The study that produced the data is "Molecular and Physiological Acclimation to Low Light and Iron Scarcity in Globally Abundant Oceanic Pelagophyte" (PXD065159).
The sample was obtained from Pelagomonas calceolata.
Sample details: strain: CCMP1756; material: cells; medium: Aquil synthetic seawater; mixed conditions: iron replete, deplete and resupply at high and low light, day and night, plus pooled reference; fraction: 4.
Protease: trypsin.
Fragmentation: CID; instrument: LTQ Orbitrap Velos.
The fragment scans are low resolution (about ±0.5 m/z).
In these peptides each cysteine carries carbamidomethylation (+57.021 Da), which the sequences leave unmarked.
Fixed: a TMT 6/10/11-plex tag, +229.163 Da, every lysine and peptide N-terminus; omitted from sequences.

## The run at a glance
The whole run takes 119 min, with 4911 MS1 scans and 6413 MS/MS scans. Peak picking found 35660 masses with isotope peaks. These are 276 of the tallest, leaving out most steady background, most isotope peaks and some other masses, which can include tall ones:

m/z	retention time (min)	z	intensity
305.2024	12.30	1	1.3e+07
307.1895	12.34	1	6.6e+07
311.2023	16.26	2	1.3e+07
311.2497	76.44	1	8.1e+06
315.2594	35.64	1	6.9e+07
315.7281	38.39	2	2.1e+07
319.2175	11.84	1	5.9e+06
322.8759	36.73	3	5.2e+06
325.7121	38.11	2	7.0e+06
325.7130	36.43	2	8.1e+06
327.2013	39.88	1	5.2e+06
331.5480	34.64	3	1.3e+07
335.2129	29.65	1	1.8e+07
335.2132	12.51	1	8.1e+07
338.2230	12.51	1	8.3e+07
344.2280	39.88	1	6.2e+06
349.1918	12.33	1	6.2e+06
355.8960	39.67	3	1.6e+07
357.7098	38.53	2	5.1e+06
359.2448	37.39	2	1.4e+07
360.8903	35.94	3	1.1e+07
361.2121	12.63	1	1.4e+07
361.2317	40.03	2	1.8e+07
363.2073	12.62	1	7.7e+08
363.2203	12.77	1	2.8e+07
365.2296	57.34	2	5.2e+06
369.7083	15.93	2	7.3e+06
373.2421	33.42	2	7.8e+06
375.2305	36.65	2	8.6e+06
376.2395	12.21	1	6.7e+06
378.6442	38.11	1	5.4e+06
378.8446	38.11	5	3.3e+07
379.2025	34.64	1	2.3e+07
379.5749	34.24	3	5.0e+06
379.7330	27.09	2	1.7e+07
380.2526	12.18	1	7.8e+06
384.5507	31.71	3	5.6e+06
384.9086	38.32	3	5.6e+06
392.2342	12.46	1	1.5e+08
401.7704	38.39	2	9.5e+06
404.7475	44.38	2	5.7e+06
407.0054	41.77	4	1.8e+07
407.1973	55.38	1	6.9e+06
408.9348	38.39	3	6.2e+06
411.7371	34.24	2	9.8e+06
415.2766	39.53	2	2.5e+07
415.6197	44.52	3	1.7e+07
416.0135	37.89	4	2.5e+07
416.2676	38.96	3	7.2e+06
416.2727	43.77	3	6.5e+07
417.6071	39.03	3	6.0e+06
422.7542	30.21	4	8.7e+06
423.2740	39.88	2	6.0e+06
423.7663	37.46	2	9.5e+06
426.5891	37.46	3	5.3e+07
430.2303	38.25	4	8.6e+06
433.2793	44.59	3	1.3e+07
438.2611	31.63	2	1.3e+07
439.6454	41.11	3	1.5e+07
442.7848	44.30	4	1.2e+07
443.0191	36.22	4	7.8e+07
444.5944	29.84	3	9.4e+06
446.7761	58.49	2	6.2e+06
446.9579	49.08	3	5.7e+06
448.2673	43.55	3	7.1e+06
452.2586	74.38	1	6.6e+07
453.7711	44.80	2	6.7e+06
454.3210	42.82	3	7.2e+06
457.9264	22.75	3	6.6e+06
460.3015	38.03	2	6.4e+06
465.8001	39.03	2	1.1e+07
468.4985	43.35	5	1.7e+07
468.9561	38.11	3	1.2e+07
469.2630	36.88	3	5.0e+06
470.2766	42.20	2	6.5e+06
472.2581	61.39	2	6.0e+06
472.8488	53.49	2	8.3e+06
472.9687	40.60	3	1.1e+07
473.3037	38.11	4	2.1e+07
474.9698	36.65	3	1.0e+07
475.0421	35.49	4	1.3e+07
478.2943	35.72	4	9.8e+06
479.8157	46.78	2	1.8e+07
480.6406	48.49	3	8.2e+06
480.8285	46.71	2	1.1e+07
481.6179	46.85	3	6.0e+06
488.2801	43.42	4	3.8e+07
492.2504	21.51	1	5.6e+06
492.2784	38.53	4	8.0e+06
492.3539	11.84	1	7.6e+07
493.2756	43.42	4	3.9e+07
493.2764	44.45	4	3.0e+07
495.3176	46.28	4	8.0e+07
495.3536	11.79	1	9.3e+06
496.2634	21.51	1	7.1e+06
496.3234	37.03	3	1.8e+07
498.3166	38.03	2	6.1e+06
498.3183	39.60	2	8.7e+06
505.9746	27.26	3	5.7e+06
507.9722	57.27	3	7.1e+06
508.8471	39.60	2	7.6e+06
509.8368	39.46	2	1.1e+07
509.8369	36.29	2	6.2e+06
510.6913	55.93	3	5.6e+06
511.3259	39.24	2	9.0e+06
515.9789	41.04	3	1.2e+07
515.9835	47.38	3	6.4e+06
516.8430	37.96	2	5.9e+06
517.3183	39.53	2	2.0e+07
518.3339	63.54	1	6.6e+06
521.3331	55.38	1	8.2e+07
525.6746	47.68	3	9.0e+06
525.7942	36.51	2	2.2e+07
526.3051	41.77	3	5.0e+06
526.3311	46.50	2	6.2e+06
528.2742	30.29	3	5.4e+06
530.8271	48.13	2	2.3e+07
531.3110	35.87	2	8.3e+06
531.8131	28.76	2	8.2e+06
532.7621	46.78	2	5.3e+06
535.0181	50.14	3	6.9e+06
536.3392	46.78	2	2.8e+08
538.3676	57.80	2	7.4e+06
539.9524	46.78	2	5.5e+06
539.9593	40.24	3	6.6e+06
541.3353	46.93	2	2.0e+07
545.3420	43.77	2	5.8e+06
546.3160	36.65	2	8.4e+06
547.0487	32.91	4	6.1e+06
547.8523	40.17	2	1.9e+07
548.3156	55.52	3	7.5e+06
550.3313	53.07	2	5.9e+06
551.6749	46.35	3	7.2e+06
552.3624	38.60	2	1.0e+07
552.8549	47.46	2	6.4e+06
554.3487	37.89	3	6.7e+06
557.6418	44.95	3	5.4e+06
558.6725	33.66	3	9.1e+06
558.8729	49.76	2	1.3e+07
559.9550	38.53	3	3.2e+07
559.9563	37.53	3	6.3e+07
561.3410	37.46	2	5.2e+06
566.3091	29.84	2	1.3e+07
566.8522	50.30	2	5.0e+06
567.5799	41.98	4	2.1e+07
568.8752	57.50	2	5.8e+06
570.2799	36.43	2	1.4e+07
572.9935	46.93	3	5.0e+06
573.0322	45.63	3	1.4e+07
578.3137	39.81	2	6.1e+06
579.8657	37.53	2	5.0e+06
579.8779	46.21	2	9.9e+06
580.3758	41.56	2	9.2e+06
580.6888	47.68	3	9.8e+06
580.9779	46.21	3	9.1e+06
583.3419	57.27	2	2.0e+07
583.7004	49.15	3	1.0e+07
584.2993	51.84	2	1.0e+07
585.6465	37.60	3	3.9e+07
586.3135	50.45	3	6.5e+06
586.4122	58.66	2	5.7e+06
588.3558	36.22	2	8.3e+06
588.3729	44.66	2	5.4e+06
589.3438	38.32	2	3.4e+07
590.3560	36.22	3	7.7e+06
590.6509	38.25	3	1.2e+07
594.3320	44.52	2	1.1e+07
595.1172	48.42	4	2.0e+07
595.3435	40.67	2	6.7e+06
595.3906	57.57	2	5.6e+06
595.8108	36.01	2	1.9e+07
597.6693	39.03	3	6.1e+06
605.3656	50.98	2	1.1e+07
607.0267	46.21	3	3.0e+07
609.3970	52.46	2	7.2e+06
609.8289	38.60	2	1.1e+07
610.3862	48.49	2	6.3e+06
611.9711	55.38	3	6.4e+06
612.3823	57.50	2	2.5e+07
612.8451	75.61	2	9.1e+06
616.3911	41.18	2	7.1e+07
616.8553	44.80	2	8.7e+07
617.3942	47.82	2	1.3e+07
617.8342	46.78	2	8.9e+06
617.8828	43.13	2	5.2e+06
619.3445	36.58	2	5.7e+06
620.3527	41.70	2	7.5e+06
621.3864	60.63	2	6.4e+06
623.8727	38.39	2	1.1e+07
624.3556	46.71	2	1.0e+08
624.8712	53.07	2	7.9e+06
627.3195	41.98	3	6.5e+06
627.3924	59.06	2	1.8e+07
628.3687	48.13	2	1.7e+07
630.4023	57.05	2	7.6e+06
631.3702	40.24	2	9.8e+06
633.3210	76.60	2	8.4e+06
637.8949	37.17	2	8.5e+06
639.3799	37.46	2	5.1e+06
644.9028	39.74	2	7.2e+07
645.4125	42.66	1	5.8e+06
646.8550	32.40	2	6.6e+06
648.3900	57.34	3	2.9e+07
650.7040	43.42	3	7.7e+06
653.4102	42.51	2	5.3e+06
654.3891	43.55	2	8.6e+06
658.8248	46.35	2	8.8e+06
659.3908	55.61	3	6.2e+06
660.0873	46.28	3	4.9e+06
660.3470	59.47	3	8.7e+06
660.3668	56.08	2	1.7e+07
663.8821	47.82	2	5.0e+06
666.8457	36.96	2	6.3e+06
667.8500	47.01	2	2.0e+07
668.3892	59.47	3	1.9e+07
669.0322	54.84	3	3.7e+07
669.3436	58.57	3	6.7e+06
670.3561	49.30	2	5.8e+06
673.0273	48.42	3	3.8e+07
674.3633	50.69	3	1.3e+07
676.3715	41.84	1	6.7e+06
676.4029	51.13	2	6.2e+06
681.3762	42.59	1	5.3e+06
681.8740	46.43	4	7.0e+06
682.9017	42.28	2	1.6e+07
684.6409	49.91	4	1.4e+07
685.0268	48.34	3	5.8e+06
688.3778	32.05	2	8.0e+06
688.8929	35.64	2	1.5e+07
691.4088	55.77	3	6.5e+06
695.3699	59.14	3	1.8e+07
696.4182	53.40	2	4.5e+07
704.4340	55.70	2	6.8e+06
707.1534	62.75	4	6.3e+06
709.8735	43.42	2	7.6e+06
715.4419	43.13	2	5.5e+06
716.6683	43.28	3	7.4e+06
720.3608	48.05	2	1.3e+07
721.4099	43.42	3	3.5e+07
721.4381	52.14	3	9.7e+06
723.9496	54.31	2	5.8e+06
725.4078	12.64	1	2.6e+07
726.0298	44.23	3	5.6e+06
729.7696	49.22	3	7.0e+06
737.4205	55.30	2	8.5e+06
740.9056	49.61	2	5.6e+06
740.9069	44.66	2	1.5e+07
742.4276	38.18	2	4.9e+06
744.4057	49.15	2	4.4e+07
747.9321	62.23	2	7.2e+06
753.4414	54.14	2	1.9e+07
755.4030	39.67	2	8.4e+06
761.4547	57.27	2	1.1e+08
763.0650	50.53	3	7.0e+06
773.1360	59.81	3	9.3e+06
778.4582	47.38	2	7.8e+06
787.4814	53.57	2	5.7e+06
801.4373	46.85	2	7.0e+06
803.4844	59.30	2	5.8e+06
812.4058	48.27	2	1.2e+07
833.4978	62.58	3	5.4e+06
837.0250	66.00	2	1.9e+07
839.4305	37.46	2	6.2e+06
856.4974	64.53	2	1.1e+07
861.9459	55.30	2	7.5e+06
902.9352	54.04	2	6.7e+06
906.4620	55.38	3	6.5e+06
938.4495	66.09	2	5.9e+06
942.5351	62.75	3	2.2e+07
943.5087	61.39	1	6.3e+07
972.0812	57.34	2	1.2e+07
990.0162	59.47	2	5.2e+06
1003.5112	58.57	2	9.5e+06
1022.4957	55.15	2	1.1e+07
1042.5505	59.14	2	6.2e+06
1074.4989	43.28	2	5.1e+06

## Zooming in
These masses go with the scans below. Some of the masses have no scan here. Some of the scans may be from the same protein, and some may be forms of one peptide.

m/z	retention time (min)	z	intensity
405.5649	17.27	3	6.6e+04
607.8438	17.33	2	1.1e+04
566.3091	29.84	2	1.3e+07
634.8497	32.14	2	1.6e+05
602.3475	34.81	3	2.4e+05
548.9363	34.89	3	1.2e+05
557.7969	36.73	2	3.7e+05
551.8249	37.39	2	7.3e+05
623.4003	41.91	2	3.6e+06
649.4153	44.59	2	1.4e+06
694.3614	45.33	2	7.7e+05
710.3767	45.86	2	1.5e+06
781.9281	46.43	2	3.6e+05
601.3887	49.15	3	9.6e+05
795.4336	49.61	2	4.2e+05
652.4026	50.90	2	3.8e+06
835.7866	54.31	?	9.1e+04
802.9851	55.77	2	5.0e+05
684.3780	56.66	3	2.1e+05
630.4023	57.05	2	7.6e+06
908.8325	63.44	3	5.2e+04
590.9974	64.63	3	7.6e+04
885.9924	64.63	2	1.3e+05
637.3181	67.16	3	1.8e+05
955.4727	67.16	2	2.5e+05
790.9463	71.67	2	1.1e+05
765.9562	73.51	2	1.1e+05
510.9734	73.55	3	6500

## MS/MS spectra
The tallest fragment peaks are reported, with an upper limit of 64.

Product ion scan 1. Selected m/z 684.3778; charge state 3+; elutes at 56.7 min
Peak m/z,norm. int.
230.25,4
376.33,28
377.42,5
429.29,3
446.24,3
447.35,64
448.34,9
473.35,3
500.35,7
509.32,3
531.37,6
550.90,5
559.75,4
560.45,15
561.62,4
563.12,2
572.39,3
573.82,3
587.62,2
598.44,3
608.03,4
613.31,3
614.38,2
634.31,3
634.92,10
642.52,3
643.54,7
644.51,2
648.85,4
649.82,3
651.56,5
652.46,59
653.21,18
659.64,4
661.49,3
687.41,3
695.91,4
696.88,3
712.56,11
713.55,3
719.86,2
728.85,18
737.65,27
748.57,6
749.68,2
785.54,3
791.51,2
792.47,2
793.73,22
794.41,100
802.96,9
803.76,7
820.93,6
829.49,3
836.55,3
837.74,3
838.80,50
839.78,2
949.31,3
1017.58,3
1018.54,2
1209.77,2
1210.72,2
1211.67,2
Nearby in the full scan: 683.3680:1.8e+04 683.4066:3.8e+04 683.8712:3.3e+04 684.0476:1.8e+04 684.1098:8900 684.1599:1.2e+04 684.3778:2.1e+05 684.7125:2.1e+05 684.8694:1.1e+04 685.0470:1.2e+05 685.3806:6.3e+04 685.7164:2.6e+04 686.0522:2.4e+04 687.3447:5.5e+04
First choice: AGDVACTLTNASTLAK (confident)
Annotated peaks: 376.33: y1 +K; 447.35: y2 +A; 560.45: y3 +L; 661.49: y4 +T; 748.57: y5 +S; 473.35: b3 +AGD; 572.39: b4 +V; 1017.58: b8; 652.46: b11 2+ +TNA; 802.96: b14 2+ +STL; 838.80: b15 2+ +A; 737.65: b13-H2O 2+; 377.42: y1 13C; 448.34: y2 13C; 561.62: y3 13C; 749.68: y5 13C; 1018.54: b8 13C

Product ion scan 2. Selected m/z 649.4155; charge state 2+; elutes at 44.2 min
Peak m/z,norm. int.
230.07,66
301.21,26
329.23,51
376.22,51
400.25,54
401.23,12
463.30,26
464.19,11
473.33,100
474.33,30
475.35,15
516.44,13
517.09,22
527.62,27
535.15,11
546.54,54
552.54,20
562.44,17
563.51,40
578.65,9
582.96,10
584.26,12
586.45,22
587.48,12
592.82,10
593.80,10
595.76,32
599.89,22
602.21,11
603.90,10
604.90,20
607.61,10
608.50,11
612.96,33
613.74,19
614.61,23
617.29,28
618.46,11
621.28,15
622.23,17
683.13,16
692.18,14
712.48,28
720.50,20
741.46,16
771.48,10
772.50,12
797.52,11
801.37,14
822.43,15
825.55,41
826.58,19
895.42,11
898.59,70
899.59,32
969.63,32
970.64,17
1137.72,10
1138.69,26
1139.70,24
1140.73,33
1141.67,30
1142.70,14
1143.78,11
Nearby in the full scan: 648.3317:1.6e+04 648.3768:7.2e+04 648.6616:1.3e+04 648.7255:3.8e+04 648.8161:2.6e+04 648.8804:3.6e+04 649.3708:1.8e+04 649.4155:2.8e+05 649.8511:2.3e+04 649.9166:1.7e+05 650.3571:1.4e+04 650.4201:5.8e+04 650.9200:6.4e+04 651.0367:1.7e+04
First choice: VAPSQLPK (probable)
Annotated peaks: 376.22: y1 +K; 473.33: y2 +P; 586.45: y3 +L; 801.37: y5 +SQ; 898.59: y6 +P; 969.63: y7 +A; 329.23: b1 +V; 400.25: b2 +A; 584.26: b4 +PS; 712.48: b5 +Q; 825.55: b6 +L; 301.21: a1; 797.52: a6; 401.23: b2 13C; 474.33: y2 13C; 826.58: b6 13C; 899.59: y6 13C; 970.64: y7 13C

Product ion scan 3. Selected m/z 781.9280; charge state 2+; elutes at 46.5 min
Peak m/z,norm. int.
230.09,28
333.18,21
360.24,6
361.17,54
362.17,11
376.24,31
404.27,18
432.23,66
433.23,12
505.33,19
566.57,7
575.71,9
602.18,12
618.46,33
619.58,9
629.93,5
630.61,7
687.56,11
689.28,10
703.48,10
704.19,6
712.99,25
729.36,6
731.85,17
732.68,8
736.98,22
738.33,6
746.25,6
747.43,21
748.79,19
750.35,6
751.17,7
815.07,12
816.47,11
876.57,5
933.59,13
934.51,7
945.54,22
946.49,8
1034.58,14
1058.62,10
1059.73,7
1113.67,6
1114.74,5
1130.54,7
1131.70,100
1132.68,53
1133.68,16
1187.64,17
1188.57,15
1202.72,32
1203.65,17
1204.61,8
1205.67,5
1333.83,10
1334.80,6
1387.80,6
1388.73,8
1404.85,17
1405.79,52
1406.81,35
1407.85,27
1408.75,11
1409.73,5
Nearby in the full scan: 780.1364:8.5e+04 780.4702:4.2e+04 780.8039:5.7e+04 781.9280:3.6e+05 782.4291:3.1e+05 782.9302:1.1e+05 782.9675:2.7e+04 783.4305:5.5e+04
First choice: MAPTGEELEK (confident)
Annotated peaks: 376.24: y1 +K; 505.33: y2 +E; 618.46: y3 +L; 747.43: y4 +E; 876.57: y5 +E; 933.59: y6 +G; 1034.58: y7 +T; 1131.70: y8 +P; 566.57: y8 2+; 1202.72: y9 +A; 361.17: b1 +M; 432.23: b2 +A; 816.47: b6; 945.54: b7 +E; 1058.62: b8 +L; 1187.64: b9 +E; 729.36: y4-H2O; 1113.67: y8-H2O; 333.18: a1; 404.27: a2; 362.17: b1 13C; 433.23: b2 13C; 619.58: y3 13C; 934.51: y6 13C; 946.49: b7 13C; 1059.73: b8 13C; 1114.74: y8-H2O 13C; 1132.68: y8 13C; 1188.57: b9 13C; 1203.65: y9 13C

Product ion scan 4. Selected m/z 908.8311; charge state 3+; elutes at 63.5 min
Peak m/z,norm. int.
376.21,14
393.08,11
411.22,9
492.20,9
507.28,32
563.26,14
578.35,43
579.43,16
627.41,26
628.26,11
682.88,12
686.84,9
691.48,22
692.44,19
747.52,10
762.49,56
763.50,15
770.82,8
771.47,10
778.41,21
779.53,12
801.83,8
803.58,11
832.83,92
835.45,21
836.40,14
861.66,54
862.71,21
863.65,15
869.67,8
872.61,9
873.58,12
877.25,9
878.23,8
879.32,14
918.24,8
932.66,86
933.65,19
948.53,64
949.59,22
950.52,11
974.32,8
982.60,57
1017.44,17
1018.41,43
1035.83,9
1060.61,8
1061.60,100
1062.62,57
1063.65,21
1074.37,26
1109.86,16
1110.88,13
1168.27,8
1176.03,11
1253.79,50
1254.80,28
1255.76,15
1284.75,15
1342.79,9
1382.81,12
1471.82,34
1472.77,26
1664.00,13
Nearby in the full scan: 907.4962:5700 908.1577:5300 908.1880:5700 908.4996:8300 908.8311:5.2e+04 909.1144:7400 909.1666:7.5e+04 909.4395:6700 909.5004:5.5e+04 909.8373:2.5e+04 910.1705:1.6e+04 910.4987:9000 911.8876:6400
First choice: CASTEGIIPALEPSHAVALAMK (confident)
Annotated peaks: 376.21: y1 +K; 507.28: y2 +M; 578.35: y3 +A; 691.48: y4 +L; 762.49: y5 +A; 861.66: y6 +V; 932.66: y7 +A; 1253.79: y10 +PSH; 627.41: y10 2+; 1382.81: y11 +E; 1664.00: y14 +PAL; 832.83: y14 2+; 974.32: y17 2+ +GII; 1168.27: y21 2+; 778.41: b5; 835.45: b6 +G; 948.53: b7 +I; 1061.60: b8 +I; 1342.79: b11 +PAL; 1471.82: b12 +E; 1017.44: b18 2+; 1074.37: b19 2+ +L; 1109.86: b20 2+ +A; 579.43: y3 13C; 763.50: y5 13C; 779.53: b5 13C; 836.40: b6 13C; 862.71: y6 13C; 933.65: y7 13C; 949.59: b7 13C; 1062.62: b8 13C; 1254.80: y10 13C; 1472.77: b12 13C

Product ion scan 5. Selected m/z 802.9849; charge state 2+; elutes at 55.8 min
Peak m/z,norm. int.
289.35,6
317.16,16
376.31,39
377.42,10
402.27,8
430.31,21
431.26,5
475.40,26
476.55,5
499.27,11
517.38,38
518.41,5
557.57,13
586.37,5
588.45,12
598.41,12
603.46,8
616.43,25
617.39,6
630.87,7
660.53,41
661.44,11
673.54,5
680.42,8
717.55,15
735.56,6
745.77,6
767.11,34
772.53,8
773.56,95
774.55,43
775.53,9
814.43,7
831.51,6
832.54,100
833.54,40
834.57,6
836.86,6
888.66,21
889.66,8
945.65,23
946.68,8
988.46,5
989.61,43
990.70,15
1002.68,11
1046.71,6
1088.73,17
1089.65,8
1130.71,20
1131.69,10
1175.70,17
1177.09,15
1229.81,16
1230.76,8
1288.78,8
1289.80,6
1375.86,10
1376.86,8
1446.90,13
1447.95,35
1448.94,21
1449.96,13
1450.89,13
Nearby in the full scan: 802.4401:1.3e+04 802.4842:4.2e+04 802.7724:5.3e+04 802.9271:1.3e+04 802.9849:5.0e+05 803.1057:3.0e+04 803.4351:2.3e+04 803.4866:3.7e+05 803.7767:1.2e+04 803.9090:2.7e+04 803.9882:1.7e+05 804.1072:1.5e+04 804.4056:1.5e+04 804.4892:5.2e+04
First choice: SLSVTDLGQVK (confident)
Annotated peaks: 376.31: y1 +K; 475.40: y2 +V; 603.46: y3 +Q; 660.53: y4 +G; 773.56: y5 +L; 888.66: y6 +D; 989.61: y7 +T; 1088.73: y8 +V; 1175.70: y9 +S; 1288.78: y10 +L; 317.16: b1 +S; 430.31: b2 +L; 517.38: b3 +S; 616.43: b4 +V; 717.55: b5 +T; 832.54: b6 +D; 945.65: b7 +L; 1002.68: b8 +G; 1130.71: b9 +Q; 1229.81: b10 +V; 586.37: y3-NH3; 499.27: b3-H2O; 598.41: b4-H2O; 814.43: b6-H2O; 289.35: a1; 402.27: a2; 588.45: a4 or y9 2+; 377.42: y1 13C; 431.26: b2 13C; 476.55: y2 13C; 518.41: b3 13C; 617.39: b4 13C; 661.44: y4 13C; 774.55: y5 13C; 833.54: b6 13C; 889.66: y6 13C; 946.68: b7 13C; 990.70: y7 13C; 1089.65: y8 13C; 1131.69: b9 13C; 1230.76: b10 13C; 1289.80: y10 13C

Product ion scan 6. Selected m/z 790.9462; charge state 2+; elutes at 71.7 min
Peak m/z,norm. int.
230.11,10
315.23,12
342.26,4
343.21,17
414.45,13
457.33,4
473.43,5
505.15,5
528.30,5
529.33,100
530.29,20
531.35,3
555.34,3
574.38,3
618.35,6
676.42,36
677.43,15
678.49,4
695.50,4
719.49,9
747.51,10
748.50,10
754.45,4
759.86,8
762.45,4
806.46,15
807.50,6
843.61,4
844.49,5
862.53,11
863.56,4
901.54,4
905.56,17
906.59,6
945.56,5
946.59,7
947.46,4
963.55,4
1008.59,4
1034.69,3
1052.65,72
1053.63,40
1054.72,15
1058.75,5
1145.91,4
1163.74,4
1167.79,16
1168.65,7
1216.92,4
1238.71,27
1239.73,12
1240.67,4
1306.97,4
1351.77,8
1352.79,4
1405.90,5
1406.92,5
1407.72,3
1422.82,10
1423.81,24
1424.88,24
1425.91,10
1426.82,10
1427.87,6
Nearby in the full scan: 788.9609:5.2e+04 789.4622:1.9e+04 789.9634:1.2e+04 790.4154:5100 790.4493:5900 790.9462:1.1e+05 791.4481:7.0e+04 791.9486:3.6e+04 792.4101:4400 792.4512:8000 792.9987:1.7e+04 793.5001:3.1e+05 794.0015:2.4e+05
First choice: LADFVSTLSAATR (confident)
Annotated peaks: 618.35: y6; 719.49: y7 +T; 806.46: y8 +S; 905.56: y9 +V; 1052.65: y10 +F; 1167.79: y11 +D; 1238.71: y12 +A; 343.21: b1 +L; 414.45: b2 +A; 529.33: b3 +D; 676.42: b4 +F; 862.53: b6 +VS; 963.55: b7 +T; 1163.74: b9 +LS; 1034.69: y10-H2O; 844.49: b6-H2O; 945.56: b7-H2O; 946.59: b7-NH3; 1058.75: b8-H2O; 315.23: a1; 747.51: a5; 530.29: b3 13C; 677.43: b4 13C; 807.50: y8 13C; 863.56: b6 13C; 906.59: y9 13C; 947.46: b7-NH3 13C; 1053.63: y10 13C; 1168.65: y11 13C; 1239.73: y12 13C

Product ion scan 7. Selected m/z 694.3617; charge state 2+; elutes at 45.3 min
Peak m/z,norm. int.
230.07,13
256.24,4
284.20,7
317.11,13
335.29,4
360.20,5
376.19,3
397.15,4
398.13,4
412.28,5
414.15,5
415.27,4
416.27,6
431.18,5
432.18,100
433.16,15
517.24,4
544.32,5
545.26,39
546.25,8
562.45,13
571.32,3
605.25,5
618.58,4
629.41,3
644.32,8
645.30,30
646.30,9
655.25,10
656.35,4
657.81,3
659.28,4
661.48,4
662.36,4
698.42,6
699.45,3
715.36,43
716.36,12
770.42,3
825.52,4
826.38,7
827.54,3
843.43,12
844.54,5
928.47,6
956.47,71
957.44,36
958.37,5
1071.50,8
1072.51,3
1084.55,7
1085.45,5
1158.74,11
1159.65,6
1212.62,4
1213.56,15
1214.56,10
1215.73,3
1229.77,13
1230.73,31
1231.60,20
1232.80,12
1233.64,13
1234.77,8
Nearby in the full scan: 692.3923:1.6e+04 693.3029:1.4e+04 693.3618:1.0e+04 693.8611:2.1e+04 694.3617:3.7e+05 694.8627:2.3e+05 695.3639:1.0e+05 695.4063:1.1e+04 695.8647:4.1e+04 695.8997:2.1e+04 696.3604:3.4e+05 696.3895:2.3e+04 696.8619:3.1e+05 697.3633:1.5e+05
First choice: SDIQPWQER (confident)
Annotated peaks: 715.36: y5; 843.43: y6 +Q; 956.47: y7 +I; 1071.50: y8 +D; 317.11: b1 +S; 545.26: b3 +DI; 770.42: b5 +QP; 1084.55: b7 +WQ; 1213.56: b8 +E; 826.38: y6-NH3; 655.25: b4-H2O; 517.24: a3; 645.30: a4; 928.47: a6; 432.18: y3 or b2; 546.25: b3 13C; 716.36: y5 13C; 827.54: y6-NH3 13C; 844.54: y6 13C; 957.44: y7 13C; 1072.51: y8 13C; 1085.45: b7 13C; 1214.56: b8 13C

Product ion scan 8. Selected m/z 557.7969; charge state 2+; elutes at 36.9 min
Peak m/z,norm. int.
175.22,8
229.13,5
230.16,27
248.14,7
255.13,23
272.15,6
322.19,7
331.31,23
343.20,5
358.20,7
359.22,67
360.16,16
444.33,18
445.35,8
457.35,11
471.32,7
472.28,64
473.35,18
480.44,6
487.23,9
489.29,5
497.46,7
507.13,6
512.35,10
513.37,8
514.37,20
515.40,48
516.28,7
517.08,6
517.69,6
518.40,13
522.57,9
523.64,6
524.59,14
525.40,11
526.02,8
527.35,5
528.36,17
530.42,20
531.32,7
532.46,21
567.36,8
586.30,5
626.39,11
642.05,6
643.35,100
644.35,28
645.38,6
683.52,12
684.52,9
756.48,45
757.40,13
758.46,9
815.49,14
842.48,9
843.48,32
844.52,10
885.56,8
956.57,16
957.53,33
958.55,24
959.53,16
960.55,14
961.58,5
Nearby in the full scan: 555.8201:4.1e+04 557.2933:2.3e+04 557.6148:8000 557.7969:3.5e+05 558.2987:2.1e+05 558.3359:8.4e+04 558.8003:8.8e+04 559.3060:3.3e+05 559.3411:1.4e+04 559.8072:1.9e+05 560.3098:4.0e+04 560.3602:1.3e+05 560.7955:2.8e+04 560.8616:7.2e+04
First choice: ELPGGCPR (probable)
Annotated peaks: 175.22: y1 +R; 272.15: y2 +P; 489.29: y4 +GC; 643.35: y6 +PG; 322.19: y6 2+; 756.48: y7 +L; 359.22: b1 +E; 472.28: b2 +L; 626.39: b4 +PG; 683.52: b5 +G; 843.48: b6 +C; 331.31: a1; 444.33: a2; 815.49: a6; 360.16: b1 13C; 473.35: b2 13C; 644.35: y6 13C; 757.40: y7 13C; 844.52: b6 13C

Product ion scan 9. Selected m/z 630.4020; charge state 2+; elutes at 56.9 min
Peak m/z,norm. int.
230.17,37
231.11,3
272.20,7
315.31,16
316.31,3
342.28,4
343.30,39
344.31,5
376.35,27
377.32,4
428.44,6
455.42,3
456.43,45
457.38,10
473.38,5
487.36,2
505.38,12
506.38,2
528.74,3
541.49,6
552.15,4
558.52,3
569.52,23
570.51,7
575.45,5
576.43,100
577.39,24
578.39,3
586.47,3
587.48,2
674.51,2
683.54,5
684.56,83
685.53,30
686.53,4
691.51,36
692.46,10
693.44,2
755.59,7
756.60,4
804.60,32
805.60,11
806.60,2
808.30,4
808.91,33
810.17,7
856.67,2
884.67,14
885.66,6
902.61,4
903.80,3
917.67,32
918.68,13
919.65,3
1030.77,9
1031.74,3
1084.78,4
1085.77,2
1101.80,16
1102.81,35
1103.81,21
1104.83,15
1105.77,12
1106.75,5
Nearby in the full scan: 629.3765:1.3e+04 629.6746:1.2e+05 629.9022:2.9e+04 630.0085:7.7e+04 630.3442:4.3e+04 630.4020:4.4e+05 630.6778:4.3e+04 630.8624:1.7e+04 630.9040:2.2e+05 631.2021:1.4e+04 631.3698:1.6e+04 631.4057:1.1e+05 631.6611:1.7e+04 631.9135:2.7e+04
First choice: LLLDAEK (confident)
Annotated peaks: 376.35: y1 +K; 505.38: y2 +E; 576.43: y3 +A; 691.51: y4 +D; 804.60: y5 +L; 917.67: y6 +L; 343.30: b1 +L; 456.43: b2 +L; 569.52: b3 +L; 684.56: b4 +D; 755.59: b5 +A; 884.67: b6 +E; 487.36: y2-H2O; 558.52: y3-H2O; 674.51: y4-NH3; 315.31: a1; 428.44: a2; 541.49: a3; 856.67: a6; 377.32: y1 13C; 457.38: b2 13C; 506.38: y2 13C; 570.51: b3 13C; 577.39: y3 13C; 685.53: b4 13C; 692.46: y4 13C; 756.60: b5 13C; 805.60: y5 13C; 885.66: b6 13C; 918.68: y6 13C

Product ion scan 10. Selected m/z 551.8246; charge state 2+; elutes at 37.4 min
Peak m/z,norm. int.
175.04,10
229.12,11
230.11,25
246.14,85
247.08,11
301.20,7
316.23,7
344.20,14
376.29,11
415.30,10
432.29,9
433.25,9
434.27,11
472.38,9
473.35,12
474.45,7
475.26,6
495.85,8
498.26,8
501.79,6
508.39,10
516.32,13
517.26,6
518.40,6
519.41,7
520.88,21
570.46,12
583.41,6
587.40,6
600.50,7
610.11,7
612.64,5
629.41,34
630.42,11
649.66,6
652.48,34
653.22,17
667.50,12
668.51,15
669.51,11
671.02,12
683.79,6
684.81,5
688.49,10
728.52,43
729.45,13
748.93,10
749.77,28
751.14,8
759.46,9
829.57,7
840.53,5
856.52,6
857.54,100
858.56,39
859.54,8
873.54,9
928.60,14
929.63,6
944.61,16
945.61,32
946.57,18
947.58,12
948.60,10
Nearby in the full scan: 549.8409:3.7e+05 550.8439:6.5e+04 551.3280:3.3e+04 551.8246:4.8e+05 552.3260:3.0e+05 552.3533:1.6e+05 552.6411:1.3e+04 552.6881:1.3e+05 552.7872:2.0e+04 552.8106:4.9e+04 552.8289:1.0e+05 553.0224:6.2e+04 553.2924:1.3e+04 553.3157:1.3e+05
First choice: NATLVEAR (confident)
Annotated peaks: 175.04: y1 +R; 246.14: y2 +A; 587.40: y5 +LVE; 688.49: y6 +T; 759.46: y7 +A; 344.20: b1 +N; 415.30: b2 +A; 516.32: b3 +T; 629.41: b4 +L; 728.52: b5 +V; 857.54: b6 +E; 928.60: b7 +A; 229.12: y2-NH3; 498.26: b3-H2O; 840.53: b6-NH3; 316.23: a1; 829.57: a6; 517.26: b3 13C; 630.42: b4 13C; 729.45: b5 13C; 858.56: b6 13C; 929.63: b7 13C

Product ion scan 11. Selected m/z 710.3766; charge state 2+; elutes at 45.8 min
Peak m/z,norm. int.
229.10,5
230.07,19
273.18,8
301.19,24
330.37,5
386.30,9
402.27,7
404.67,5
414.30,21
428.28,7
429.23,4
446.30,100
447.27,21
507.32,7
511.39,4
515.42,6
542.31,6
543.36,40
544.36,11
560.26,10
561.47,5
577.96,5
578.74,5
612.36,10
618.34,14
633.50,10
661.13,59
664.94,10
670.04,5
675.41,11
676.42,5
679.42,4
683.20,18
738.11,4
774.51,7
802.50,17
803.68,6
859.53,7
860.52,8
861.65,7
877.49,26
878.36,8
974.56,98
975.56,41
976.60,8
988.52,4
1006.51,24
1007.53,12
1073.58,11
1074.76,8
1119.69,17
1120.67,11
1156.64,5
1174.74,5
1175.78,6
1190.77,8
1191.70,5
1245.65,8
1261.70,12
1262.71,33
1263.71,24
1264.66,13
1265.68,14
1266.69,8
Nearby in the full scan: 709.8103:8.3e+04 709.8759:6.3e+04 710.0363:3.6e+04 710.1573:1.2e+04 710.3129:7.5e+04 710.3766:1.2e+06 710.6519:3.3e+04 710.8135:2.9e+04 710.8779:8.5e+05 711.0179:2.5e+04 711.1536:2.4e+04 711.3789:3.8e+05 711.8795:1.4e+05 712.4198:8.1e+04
First choice: AIECVGDVTAR (confident)
Annotated peaks: 446.30: y4; 618.34: y6 +GD; 877.49: y8 +CV; 1006.51: y9 +E; 1119.69: y10 +I; 560.26: y10 2+; 301.19: b1 +A; 414.30: b2 +I; 543.36: b3 +E; 802.50: b5 +CV; 974.56: b7 +GD; 1073.58: b8 +V; 1174.74: b9 +T; 1245.65: b10 +A; 229.10: y2-NH3; 428.28: y4-H2O; 860.52: y8-NH3; 988.52: y9-H2O; 1156.64: b9-H2O; 273.18: a1; 386.30: a2; 515.42: a3; 675.41: a4; 774.51: a5; 447.27: y4 13C; 544.36: b3 13C; 803.68: b5 13C; 878.36: y8 13C; 975.56: b7 13C; 1007.53: y9 13C; 1074.76: b8 13C; 1120.67: y10 13C

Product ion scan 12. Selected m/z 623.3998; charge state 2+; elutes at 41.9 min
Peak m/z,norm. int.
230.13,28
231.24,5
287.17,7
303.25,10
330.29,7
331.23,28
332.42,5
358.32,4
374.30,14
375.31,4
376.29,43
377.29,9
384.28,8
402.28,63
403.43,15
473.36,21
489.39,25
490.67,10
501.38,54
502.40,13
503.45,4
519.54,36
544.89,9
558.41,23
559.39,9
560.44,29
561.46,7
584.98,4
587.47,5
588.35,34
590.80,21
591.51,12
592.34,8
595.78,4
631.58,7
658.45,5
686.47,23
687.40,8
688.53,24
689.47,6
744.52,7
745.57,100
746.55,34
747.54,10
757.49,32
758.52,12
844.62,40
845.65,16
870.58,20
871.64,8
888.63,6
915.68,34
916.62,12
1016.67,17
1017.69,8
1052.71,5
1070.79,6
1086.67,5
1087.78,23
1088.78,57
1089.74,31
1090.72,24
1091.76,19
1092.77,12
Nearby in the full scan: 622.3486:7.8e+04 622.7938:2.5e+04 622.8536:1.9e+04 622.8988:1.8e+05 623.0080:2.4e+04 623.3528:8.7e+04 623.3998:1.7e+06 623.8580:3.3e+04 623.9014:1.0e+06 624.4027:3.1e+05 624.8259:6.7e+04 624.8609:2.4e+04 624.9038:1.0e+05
First choice: TAVGGAALK (confident)
Annotated peaks: 376.29: y1 +K; 489.39: y2 +L; 560.44: y3 +A; 631.58: y4 +A; 688.53: y5 +G; 745.57: y6 +G; 844.62: y7 +V; 915.68: y8 +A; 331.23: b1 +T; 402.28: b2 +A; 501.38: b3 +V; 558.41: b4 +G; 686.47: b6 +GA; 757.49: b7 +A; 870.58: b8 +L; 358.32: y1-H2O; 384.28: b2-H2O; 303.25: a1; 374.30: a2; 473.36: a3; 587.47: a5; 658.45: a6; 377.29: y1 13C; 403.43: b2 13C; 502.40: b3 13C; 559.39: b4 13C; 561.46: y3 13C; 687.40: b6 13C; 689.47: y5 13C; 746.55: y6 13C; 758.52: b7 13C; 845.65: y7 13C; 871.64: b8 13C; 916.62: y8 13C

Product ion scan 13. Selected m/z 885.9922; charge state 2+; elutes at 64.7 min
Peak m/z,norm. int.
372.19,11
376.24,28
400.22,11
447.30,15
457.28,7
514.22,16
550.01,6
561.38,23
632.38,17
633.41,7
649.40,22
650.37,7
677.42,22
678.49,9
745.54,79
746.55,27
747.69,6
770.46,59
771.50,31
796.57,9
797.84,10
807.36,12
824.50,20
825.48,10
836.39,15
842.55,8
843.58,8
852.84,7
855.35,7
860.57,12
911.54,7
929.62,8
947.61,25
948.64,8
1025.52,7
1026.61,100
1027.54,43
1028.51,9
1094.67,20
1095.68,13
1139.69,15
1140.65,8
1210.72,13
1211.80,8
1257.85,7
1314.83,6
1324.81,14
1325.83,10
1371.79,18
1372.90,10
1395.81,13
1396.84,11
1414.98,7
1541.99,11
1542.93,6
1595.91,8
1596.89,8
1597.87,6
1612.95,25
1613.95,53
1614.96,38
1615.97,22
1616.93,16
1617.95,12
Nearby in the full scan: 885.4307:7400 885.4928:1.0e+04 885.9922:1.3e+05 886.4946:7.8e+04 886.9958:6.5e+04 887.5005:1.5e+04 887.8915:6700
First choice: GLGGYFSDLANAK (confident)
Annotated peaks: 376.24: y1 +K; 447.30: y2 +A; 561.38: y3 +N; 632.38: y4 +A; 745.54: y5 +L; 860.57: y6 +D; 947.61: y7 +S; 1094.67: y8 +F; 1257.85: y9 +Y; 1314.83: y10 +G; 1371.79: y11 +G; 400.22: b2 +GL; 457.28: b3 +G; 677.42: b5 +GY; 824.50: b6 +F; 911.54: b7 +S; 1026.61: b8 +D; 1139.69: b9 +L; 1210.72: b10 +A; 1324.81: b11 +N; 1395.81: b12 +A; 842.55: y6-H2O; 929.62: y7-H2O; 372.19: a2; 649.40: a5; 633.41: y4 13C; 678.49: b5 13C; 746.55: y5 13C; 825.48: b6 13C; 948.64: y7 13C; 1027.54: b8 13C; 1095.68: y8 13C; 1140.65: b9 13C; 1211.80: b10 13C; 1325.83: b11 13C; 1372.90: y11 13C; 1396.84: b12 13C

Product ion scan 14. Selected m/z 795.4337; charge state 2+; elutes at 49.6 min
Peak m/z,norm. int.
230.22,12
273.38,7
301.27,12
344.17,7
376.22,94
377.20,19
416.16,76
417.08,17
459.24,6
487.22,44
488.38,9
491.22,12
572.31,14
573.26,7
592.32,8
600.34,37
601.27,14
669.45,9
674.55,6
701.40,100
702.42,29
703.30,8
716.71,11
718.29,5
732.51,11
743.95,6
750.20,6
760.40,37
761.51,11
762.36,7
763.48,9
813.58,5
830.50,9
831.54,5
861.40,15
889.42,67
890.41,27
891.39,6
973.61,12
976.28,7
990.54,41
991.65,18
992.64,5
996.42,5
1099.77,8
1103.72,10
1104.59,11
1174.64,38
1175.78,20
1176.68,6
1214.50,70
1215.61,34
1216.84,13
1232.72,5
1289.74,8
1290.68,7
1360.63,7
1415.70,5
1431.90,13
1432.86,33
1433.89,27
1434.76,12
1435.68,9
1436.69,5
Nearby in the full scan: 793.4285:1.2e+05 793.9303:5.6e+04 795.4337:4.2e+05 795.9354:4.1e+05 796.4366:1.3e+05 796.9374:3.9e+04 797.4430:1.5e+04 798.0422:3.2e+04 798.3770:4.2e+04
First choice: ADAICEPLDK (confident)
Annotated peaks: 376.22: y1 +K; 491.22: y2 +D; 701.40: y4 +PL; 830.50: y5 +E; 990.54: y6 +C; 1103.72: y7 +I; 1174.64: y8 +A; 1289.74: y9 +D; 301.27: b1 +A; 416.16: b2 +D; 487.22: b3 +A; 600.34: b4 +I; 760.40: b5 +C; 889.42: b6 +E; 1214.50: b9 +PLD; 459.24: a3; 572.31: a4; 861.40: a6; 377.20: y1 13C; 417.08: b2 13C; 488.38: b3 13C; 601.27: b4 13C; 702.42: y4 13C; 761.51: b5 13C; 831.54: y5 13C; 890.41: b6 13C; 991.65: y6 13C; 1175.78: y8 13C; 1215.61: b9 13C; 1290.68: y9 13C

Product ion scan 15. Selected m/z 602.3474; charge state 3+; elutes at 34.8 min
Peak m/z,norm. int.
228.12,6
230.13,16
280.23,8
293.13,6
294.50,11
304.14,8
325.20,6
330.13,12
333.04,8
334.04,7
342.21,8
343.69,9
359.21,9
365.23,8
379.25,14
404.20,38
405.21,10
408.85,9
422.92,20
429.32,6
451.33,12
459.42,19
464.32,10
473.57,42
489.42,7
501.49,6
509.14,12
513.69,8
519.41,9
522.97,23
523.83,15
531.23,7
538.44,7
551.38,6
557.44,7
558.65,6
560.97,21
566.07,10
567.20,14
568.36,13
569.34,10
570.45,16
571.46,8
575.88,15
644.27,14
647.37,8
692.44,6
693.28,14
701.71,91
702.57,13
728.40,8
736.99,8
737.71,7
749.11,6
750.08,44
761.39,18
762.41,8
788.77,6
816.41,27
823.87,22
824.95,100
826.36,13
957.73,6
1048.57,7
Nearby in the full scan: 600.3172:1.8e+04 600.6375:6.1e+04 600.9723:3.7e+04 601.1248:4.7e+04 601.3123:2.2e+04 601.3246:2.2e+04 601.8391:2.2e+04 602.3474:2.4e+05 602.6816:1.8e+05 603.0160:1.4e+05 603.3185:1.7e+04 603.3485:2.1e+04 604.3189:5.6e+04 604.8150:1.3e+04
First choice: KVASTVNQDATGR (confident)
Annotated peaks: 333.04: y3 +TGR; 404.20: y4 +A; 519.41: y5 +D; 647.37: y6 +Q; 761.39: y7 +N; 1048.57: y10 +STV; 294.50: b1 2+ +K; 343.69: b2 2+ +V; 379.25: b3 2+ +A; 422.92: b4 2+ +S; 473.57: b5 2+ +T; 522.97: b6 2+ +V; 644.27: b8 2+ +NQ; 701.71: b9 2+ +D; 736.99: b10 2+ +A; 551.38: y11-H2O 2+; 692.44: b9-H2O 2+; 405.21: y4 13C; 762.41: y7 13C

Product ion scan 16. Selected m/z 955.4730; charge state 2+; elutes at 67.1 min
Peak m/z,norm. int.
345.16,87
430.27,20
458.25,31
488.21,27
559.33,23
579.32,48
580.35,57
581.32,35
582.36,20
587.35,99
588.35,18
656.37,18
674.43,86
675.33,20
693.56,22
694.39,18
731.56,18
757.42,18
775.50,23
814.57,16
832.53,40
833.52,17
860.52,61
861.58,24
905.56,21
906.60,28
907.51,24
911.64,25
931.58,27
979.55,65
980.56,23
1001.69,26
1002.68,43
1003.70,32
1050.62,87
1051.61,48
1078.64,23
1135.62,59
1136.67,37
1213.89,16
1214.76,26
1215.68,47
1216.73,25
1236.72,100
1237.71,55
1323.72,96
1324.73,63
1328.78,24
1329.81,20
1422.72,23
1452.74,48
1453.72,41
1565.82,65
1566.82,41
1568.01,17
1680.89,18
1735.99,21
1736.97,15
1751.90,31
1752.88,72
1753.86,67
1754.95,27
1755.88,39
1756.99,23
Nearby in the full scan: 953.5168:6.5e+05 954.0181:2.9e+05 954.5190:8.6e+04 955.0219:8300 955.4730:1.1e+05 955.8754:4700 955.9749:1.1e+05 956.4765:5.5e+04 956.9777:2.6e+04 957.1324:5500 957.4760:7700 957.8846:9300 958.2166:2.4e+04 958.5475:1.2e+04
First choice: DIESTGFAWWAGNAR (confident)
Annotated peaks: 488.21: y5; 860.52: y7 +WW; 931.58: y8 +A; 1078.64: y9 +F; 1135.62: y10 +G; 1236.72: y11 +T; 1323.72: y12 +S; 1452.74: y13 +E; 1565.82: y14 +I; 345.16: b1 +D; 458.25: b2 +I; 587.35: b3 +E; 775.50: b5 +ST; 832.53: b6 +G; 979.55: b7 +F; 1050.62: b8 +A; 1422.72: b10 +WW; 1735.99: b14; 757.42: b5-H2O; 814.57: b6-H2O; 430.27: a2; 559.33: a3; 656.37: y6-H2O or b4-H2O; 674.43: y6 or b4; 588.35: b3 13C; 833.52: b6 13C; 861.58: y7 13C; 980.56: b7 13C; 1051.61: b8 13C; 1136.67: y10 13C; 1237.71: y11 13C; 1324.73: y12 13C; 1453.72: y13 13C; 1566.82: y14 13C; 1736.97: b14 13C

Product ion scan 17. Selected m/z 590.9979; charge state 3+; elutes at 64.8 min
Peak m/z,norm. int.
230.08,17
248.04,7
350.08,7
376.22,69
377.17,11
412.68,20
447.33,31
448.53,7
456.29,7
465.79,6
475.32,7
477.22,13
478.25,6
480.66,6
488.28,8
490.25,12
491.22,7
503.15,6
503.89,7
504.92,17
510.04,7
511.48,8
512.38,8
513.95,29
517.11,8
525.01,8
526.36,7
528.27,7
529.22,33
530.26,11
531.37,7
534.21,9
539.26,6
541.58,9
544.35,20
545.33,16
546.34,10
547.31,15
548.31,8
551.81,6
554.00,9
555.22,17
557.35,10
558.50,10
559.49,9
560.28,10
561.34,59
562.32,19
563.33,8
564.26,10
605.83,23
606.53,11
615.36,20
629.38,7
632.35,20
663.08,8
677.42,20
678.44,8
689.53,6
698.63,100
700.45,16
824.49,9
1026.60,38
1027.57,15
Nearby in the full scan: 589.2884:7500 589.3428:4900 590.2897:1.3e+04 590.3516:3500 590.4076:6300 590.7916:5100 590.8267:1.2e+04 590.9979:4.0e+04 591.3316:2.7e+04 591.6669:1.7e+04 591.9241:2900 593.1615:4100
The same neutral mass as scan 13, at another charge and at about the same time. Recurring here: scan 13's b5, b6, b8, y1, y2, y3 and y4.
First choice: GLGGYFSDLANAK (confident)
Annotated peaks: 376.22: y1 +K; 447.33: y2 +A; 561.34: y3 +N; 632.35: y4 +A; 629.38: y9 2+; 677.42: b5; 824.49: b6 +F; 412.68: b6 2+; 456.29: b7 2+ +S; 1026.60: b8 +D; 513.95: b8 2+; 605.83: b10 2+ +LA; 663.08: b11 2+ +N; 698.63: b12 2+ +A; 544.35: y3-NH3; 615.36: y4-NH3; 504.92: b8-H2O 2+; 689.53: b12-H2O 2+; 377.17: y1 13C; 448.53: y2 13C; 562.32: y3 13C; 678.44: b5 13C; 1027.57: b8 13C

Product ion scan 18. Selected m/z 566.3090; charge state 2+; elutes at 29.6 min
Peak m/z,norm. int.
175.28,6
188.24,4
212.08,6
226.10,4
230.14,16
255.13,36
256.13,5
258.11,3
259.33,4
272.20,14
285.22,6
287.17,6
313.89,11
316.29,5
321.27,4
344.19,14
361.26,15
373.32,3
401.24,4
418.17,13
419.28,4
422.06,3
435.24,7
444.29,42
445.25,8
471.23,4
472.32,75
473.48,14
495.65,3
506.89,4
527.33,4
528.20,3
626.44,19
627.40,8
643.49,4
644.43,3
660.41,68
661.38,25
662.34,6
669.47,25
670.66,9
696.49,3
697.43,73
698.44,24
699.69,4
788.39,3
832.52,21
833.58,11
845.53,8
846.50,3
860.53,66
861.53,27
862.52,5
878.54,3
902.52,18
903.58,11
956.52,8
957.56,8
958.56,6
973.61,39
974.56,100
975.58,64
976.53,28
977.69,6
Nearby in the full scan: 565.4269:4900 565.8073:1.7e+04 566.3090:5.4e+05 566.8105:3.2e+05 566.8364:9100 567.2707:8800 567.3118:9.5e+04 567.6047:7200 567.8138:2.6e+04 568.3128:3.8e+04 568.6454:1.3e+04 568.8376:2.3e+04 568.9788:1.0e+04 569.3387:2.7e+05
First choice: GGQPGAYPR (confident)
Annotated peaks: 175.28: y1 +R; 272.20: y2 +P; 435.24: y3 +Y; 660.41: y6 +PGA; 788.39: y7 +Q; 845.53: y8 +G; 287.17: b1 +G; 344.19: b2 +G; 472.32: b3 +Q; 626.44: b5 +PG; 697.43: b6 +A; 860.53: b7 +Y; 957.56: b8 +P; 418.17: y3-NH3; 259.33: a1; 316.29: a2; 444.29: a3; 669.47: a6; 832.52: a7; 419.28: y3-NH3 13C; 473.48: b3 13C; 627.40: b5 13C; 661.38: y6 13C; 698.44: b6 13C; 846.50: y8 13C; 861.53: b7 13C; 958.56: b8 13C

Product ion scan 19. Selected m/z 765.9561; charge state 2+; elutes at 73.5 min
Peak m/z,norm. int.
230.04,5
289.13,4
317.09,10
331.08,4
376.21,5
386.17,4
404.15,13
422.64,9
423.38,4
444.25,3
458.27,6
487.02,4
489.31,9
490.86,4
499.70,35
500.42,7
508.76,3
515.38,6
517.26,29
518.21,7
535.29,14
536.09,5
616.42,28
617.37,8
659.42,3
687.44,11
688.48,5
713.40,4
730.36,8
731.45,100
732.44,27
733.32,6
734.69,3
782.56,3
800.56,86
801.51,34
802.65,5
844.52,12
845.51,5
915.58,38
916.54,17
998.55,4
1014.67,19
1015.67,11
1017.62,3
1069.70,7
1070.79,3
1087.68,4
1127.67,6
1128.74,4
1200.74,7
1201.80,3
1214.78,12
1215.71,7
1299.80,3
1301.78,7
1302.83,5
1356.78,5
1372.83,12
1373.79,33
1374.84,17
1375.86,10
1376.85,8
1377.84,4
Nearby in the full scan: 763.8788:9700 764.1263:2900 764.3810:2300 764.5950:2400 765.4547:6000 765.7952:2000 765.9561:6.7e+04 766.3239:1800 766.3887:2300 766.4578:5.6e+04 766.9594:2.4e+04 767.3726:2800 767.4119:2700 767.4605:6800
First choice: SSLVDLATALVGR (confident)
Annotated peaks: 444.25: y4; 515.38: y5 +A; 687.44: y7 +AT; 800.56: y8 +L; 915.58: y9 +D; 458.27: y9 2+; 1014.67: y10 +V; 1127.67: y11 +L; 1214.78: y12 +S; 317.09: b1 +S; 404.15: b2 +S; 517.26: b3 +L; 731.45: b5 +VD; 844.52: b6 +L; 1087.68: b9 +ATA; 1200.74: b10 +L; 1299.80: b11 +V; 1356.78: b12 +G; 782.56: y8-H2O; 386.17: b2-H2O; 713.40: b5-H2O; 998.55: b8-H2O; 1069.70: b9-H2O; 376.21: a2; 489.31: a3; 616.42: y6 or b4; 518.21: b3 13C; 688.48: y7 13C; 732.44: b5 13C; 801.51: y8 13C; 845.51: b6 13C; 916.54: y9 13C; 1015.67: y10 13C; 1070.79: b9-H2O 13C; 1128.74: y11 13C; 1201.80: b10 13C; 1215.71: y12 13C

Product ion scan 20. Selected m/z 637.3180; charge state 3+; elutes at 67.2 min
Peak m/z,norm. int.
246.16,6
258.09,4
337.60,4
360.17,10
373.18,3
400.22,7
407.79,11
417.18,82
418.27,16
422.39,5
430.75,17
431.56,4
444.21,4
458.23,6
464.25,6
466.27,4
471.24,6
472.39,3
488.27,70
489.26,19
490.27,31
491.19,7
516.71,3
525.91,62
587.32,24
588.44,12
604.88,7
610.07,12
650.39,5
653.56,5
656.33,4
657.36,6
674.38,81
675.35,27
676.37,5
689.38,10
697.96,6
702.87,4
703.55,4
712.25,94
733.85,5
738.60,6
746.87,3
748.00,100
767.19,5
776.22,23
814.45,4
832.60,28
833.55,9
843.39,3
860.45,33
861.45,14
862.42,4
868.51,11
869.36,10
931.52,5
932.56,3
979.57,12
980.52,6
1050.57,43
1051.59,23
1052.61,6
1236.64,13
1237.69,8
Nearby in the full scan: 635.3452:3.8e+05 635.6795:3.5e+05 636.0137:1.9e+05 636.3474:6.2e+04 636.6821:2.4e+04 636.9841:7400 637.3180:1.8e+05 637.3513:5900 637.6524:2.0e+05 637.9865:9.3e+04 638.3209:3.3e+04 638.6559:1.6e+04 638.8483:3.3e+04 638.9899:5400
Same neutral mass as scan 16, at another charge and at about the same time. The peaks in common include that scan's b2, b3, b6, b7, b8, y5, y7 and y8.
First choice: DIESTGFAWWAGNAR (confident)
Annotated peaks: 246.16: y2 +AR; 360.17: y3 +N; 417.18: y4 +G; 488.27: y5 +A; 860.45: y7 +WW; 430.75: y7 2+; 931.52: y8 +A; 466.27: y8 2+; 458.23: b2 +DI; 587.32: b3 +E; 832.60: b6 +STG; 979.57: b7 +F; 490.27: b7 2+; 1050.57: b8 +A; 525.91: b8 2+; 712.25: b10 2+ +WW; 776.22: b12 2+ +AG; 868.51: b14 2+ +NA; 400.22: y4-NH3; 471.24: y5-NH3; 843.39: y7-NH3; 814.45: b6-H2O; 702.87: b10-H2O 2+; 610.07: b9-H2O 2+ or y11-H2O 2+; 674.38: y6 or b4; 1236.64: y11 or b9; 418.27: y4 13C; 489.26: y5 13C; 588.44: b3 13C; 833.55: b6 13C; 861.45: y7 13C; 932.56: y8 13C; 980.52: b7 13C; 1051.59: b8 13C

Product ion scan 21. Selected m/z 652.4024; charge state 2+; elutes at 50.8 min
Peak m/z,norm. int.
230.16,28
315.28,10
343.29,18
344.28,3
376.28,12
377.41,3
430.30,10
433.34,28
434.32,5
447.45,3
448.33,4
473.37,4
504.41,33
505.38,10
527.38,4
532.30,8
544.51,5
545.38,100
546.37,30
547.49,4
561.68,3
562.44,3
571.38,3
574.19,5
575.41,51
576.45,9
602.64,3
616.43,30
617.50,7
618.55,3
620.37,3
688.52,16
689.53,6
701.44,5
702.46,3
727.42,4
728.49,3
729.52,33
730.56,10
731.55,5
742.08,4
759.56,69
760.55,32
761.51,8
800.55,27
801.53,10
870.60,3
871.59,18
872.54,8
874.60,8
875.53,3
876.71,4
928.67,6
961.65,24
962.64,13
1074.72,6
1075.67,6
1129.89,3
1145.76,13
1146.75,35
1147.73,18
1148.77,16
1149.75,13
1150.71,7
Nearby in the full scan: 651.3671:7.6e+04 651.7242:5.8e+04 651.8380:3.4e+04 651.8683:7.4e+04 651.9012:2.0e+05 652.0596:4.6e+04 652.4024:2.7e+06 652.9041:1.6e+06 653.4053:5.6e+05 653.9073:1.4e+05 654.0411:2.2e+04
First choice: LSDALAAGK (confident)
Annotated peaks: 376.28: y1 +K; 433.34: y2 +G; 504.41: y3 +A; 575.41: y4 +A; 688.52: y5 +L; 759.56: y6 +A; 874.60: y7 +D; 961.65: y8 +S; 343.29: b1 +L; 430.30: b2 +S; 545.38: b3 +D; 616.43: b4 +A; 729.52: b5 +L; 800.55: b6 +A; 871.59: b7 +A; 928.67: b8 +G; 527.38: b3-H2O; 315.28: a1; 377.41: y1 13C; 434.32: y2 13C; 505.38: y3 13C; 546.37: b3 13C; 576.45: y4 13C; 617.50: b4 13C; 689.53: y5 13C; 730.56: b5 13C; 760.55: y6 13C; 801.53: b6 13C; 872.54: b7 13C; 875.53: y7 13C; 962.64: y8 13C

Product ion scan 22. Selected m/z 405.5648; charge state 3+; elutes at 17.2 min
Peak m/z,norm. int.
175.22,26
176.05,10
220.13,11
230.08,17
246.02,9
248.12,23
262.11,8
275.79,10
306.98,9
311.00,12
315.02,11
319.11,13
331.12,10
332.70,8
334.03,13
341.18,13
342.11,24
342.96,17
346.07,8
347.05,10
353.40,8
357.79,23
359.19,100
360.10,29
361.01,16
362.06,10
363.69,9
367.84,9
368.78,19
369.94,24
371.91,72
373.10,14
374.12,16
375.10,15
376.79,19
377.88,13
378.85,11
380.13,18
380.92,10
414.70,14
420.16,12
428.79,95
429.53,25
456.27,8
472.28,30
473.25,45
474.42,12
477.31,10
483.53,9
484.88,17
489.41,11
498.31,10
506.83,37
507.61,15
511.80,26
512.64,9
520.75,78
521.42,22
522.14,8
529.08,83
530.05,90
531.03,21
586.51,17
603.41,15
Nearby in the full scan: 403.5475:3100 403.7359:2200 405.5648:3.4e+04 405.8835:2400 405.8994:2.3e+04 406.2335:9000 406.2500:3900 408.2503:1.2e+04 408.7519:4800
First choice: ELNRNPSR (confident)
Annotated peaks: 262.11: y2 +SR; 473.25: y4 +NP; 472.28: b2 +EL; 371.91: b4 2+ +NR; 477.31: b6 2+ +NP; 520.75: b7 2+ +S; 341.18: y3-H2O; 456.27: y4-NH3; 359.19: y3 or b1; 428.79: y7 2+ or b5 2+; 474.42: y4 13C

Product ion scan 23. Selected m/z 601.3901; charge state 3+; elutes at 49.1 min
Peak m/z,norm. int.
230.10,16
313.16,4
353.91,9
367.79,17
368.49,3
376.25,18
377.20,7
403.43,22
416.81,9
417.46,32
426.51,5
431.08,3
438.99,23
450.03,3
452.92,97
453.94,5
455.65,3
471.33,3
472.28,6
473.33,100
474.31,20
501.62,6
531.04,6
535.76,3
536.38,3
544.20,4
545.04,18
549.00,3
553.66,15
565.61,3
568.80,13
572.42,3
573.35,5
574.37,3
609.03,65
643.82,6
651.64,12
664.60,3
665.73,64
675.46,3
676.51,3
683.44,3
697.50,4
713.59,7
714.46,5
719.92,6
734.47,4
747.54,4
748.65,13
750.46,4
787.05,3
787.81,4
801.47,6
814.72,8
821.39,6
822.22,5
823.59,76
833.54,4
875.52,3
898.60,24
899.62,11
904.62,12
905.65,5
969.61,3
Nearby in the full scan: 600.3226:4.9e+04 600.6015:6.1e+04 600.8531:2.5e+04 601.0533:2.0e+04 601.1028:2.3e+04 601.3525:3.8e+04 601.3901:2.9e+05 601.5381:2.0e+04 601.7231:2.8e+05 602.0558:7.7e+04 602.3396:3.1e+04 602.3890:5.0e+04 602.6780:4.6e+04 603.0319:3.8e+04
Relative to scan 2, this peptide measures about 504.33 Da heavier. Recurring here: scan 2's y1, y2, y5, y6 and y7. Moved by the same mass: that scan's b1 to 833.54 (b3 here), b2 to 904.62 (b4 here).
First choice: FKVAPSQLPK (confident)
Annotated peaks: 376.25: y1 +K; 473.33: y2 +P; 801.47: y5 +SQL; 898.60: y6 +P; 969.61: y7 +A; 713.59: y9 2+ +KV; 734.47: b2 +FK; 367.79: b2 2+; 833.54: b3 +V; 417.46: b3 2+; 904.62: b4 +A; 452.92: b4 2+; 545.04: b6 2+ +PS; 609.03: b7 2+ +Q; 665.73: b8 2+ +L; 474.31: y2 13C; 899.62: y6 13C; 905.65: b4 13C

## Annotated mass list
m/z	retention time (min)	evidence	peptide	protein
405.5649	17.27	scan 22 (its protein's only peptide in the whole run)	ELNRNPSR	UBC core domain-containing protein (A0A8J2SVY6) (rests on one peptide)
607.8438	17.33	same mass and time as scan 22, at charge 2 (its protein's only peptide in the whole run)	ELNRNPSR	UBC core domain-containing protein (A0A8J2SVY6) (rests on one peptide)
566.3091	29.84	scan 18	GGQPGAYPR	Plastid light harvesting protein (A0A8J2S8W5)
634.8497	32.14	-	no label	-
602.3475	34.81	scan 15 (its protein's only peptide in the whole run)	KVASTVNQDATGR	Uncharacterized protein (A0A7S3ZW20) (rests on one peptide)
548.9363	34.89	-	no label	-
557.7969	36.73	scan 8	ELPGGCPR	TATA-binding protein interacting (TIP20) domain-containing protein (A0A8J2X381)
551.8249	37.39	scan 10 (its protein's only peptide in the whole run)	NATLVEAR	PDZ domain-containing protein (A0A6S8RVM3) (rests on one peptide)
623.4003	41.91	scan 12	TAVGGAALK	Tryptophan synthase (A0A8J2S8L1)
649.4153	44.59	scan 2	VAPSQLPK	CS domain-containing protein (A0A8J2SKA5)
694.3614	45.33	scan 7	SDIQPWQER	Photosystem II CP43 reaction center protein (A0A7S4A0M5)
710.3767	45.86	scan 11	AIECVGDVTAR	TATA-binding protein interacting (TIP20) domain-containing protein (A0A8J2X381)
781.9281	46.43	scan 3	MAPTGEELEK	Arginine kinase (A0A8J2WWC0)
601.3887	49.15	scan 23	FKVAPSQLPK	CS domain-containing protein (A0A8J2SKA5)
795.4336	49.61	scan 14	ADAICEPLDK	TATA-binding protein interacting (TIP20) domain-containing protein (A0A8J2X381)
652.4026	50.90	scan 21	LSDALAAGK	Major facilitator superfamily (MFS) profile domain-containing protein (A0A6S8R2E0)
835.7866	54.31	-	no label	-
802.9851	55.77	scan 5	SLSVTDLGQVK	Phospholipid-transporting ATPase (A0A8J2T0X8)
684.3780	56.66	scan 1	AGDVACTLTNASTLAK	TATA-binding protein interacting (TIP20) domain-containing protein (A0A8J2X381)
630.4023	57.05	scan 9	LLLDAEK	Arginine kinase (A0A8J2WWC0)
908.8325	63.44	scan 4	CASTEGIIPALEPSHAVALAMK	Tryptophan synthase (A0A8J2S8L1)
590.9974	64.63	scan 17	GLGGYFSDLANAK	Major facilitator superfamily (MFS) profile domain-containing protein (A0A6S8R2E0)
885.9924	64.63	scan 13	GLGGYFSDLANAK	Major facilitator superfamily (MFS) profile domain-containing protein (A0A6S8R2E0)
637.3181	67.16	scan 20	DIESTGFAWWAGNAR	Photosystem II CP43 reaction center protein (A0A7S4A0M5)
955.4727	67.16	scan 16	DIESTGFAWWAGNAR	Photosystem II CP43 reaction center protein (A0A7S4A0M5)
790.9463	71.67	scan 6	LADFVSTLSAATR	Tryptophan synthase (A0A8J2S8L1)
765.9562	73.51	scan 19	SSLVDLATALVGR	TATA-binding protein interacting (TIP20) domain-containing protein (A0A8J2X381)
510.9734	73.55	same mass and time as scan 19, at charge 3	SSLVDLATALVGR	TATA-binding protein interacting (TIP20) domain-containing protein (A0A8J2X381)

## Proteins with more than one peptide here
- Scans 1, 8, 11, 14 and 19: 5 peptides of TATA-binding protein interacting (TIP20) domain-containing protein (PECAL_5P16720, A0A8J2X381). These scans cover residues 369-381, 573-583, 676-691, 1139-1148 and 1180-1187 of its 1210 residues.
- Scans 2 and 23: 2 peptides of CS domain-containing protein (PECAL_2P10770, A0A8J2SKA5). These scans cover residues 89-98 of its 336 residues.
- Scans 3 and 9: 2 peptides of Arginine kinase (PECAL_2P14580, A0A8J2WWC0). These scans cover residues 1-10 and 365-371 of its 378 residues.
- Scans 4, 6 and 12: 3 peptides of Tryptophan synthase (PECAL_1P18000, A0A8J2S8L1). These scans cover residues 38-46, 306-318 and 674-695 of its 753 residues.
- Scans 7, 16 and 20: 2 peptides of Photosystem II CP43 reaction center protein (PCAL00307_LOCUS15663, A0A7S4A0M5). These scans cover residues 23-37 and 378-386 of its 469 residues.
- Scans 13, 17 and 21: 2 peptides of Major facilitator superfamily (MFS) profile domain-containing protein (PCAL00307_LOCUS97, A0A6S8R2E0). These scans cover residues 260-268 and 339-351 of its 491 residues.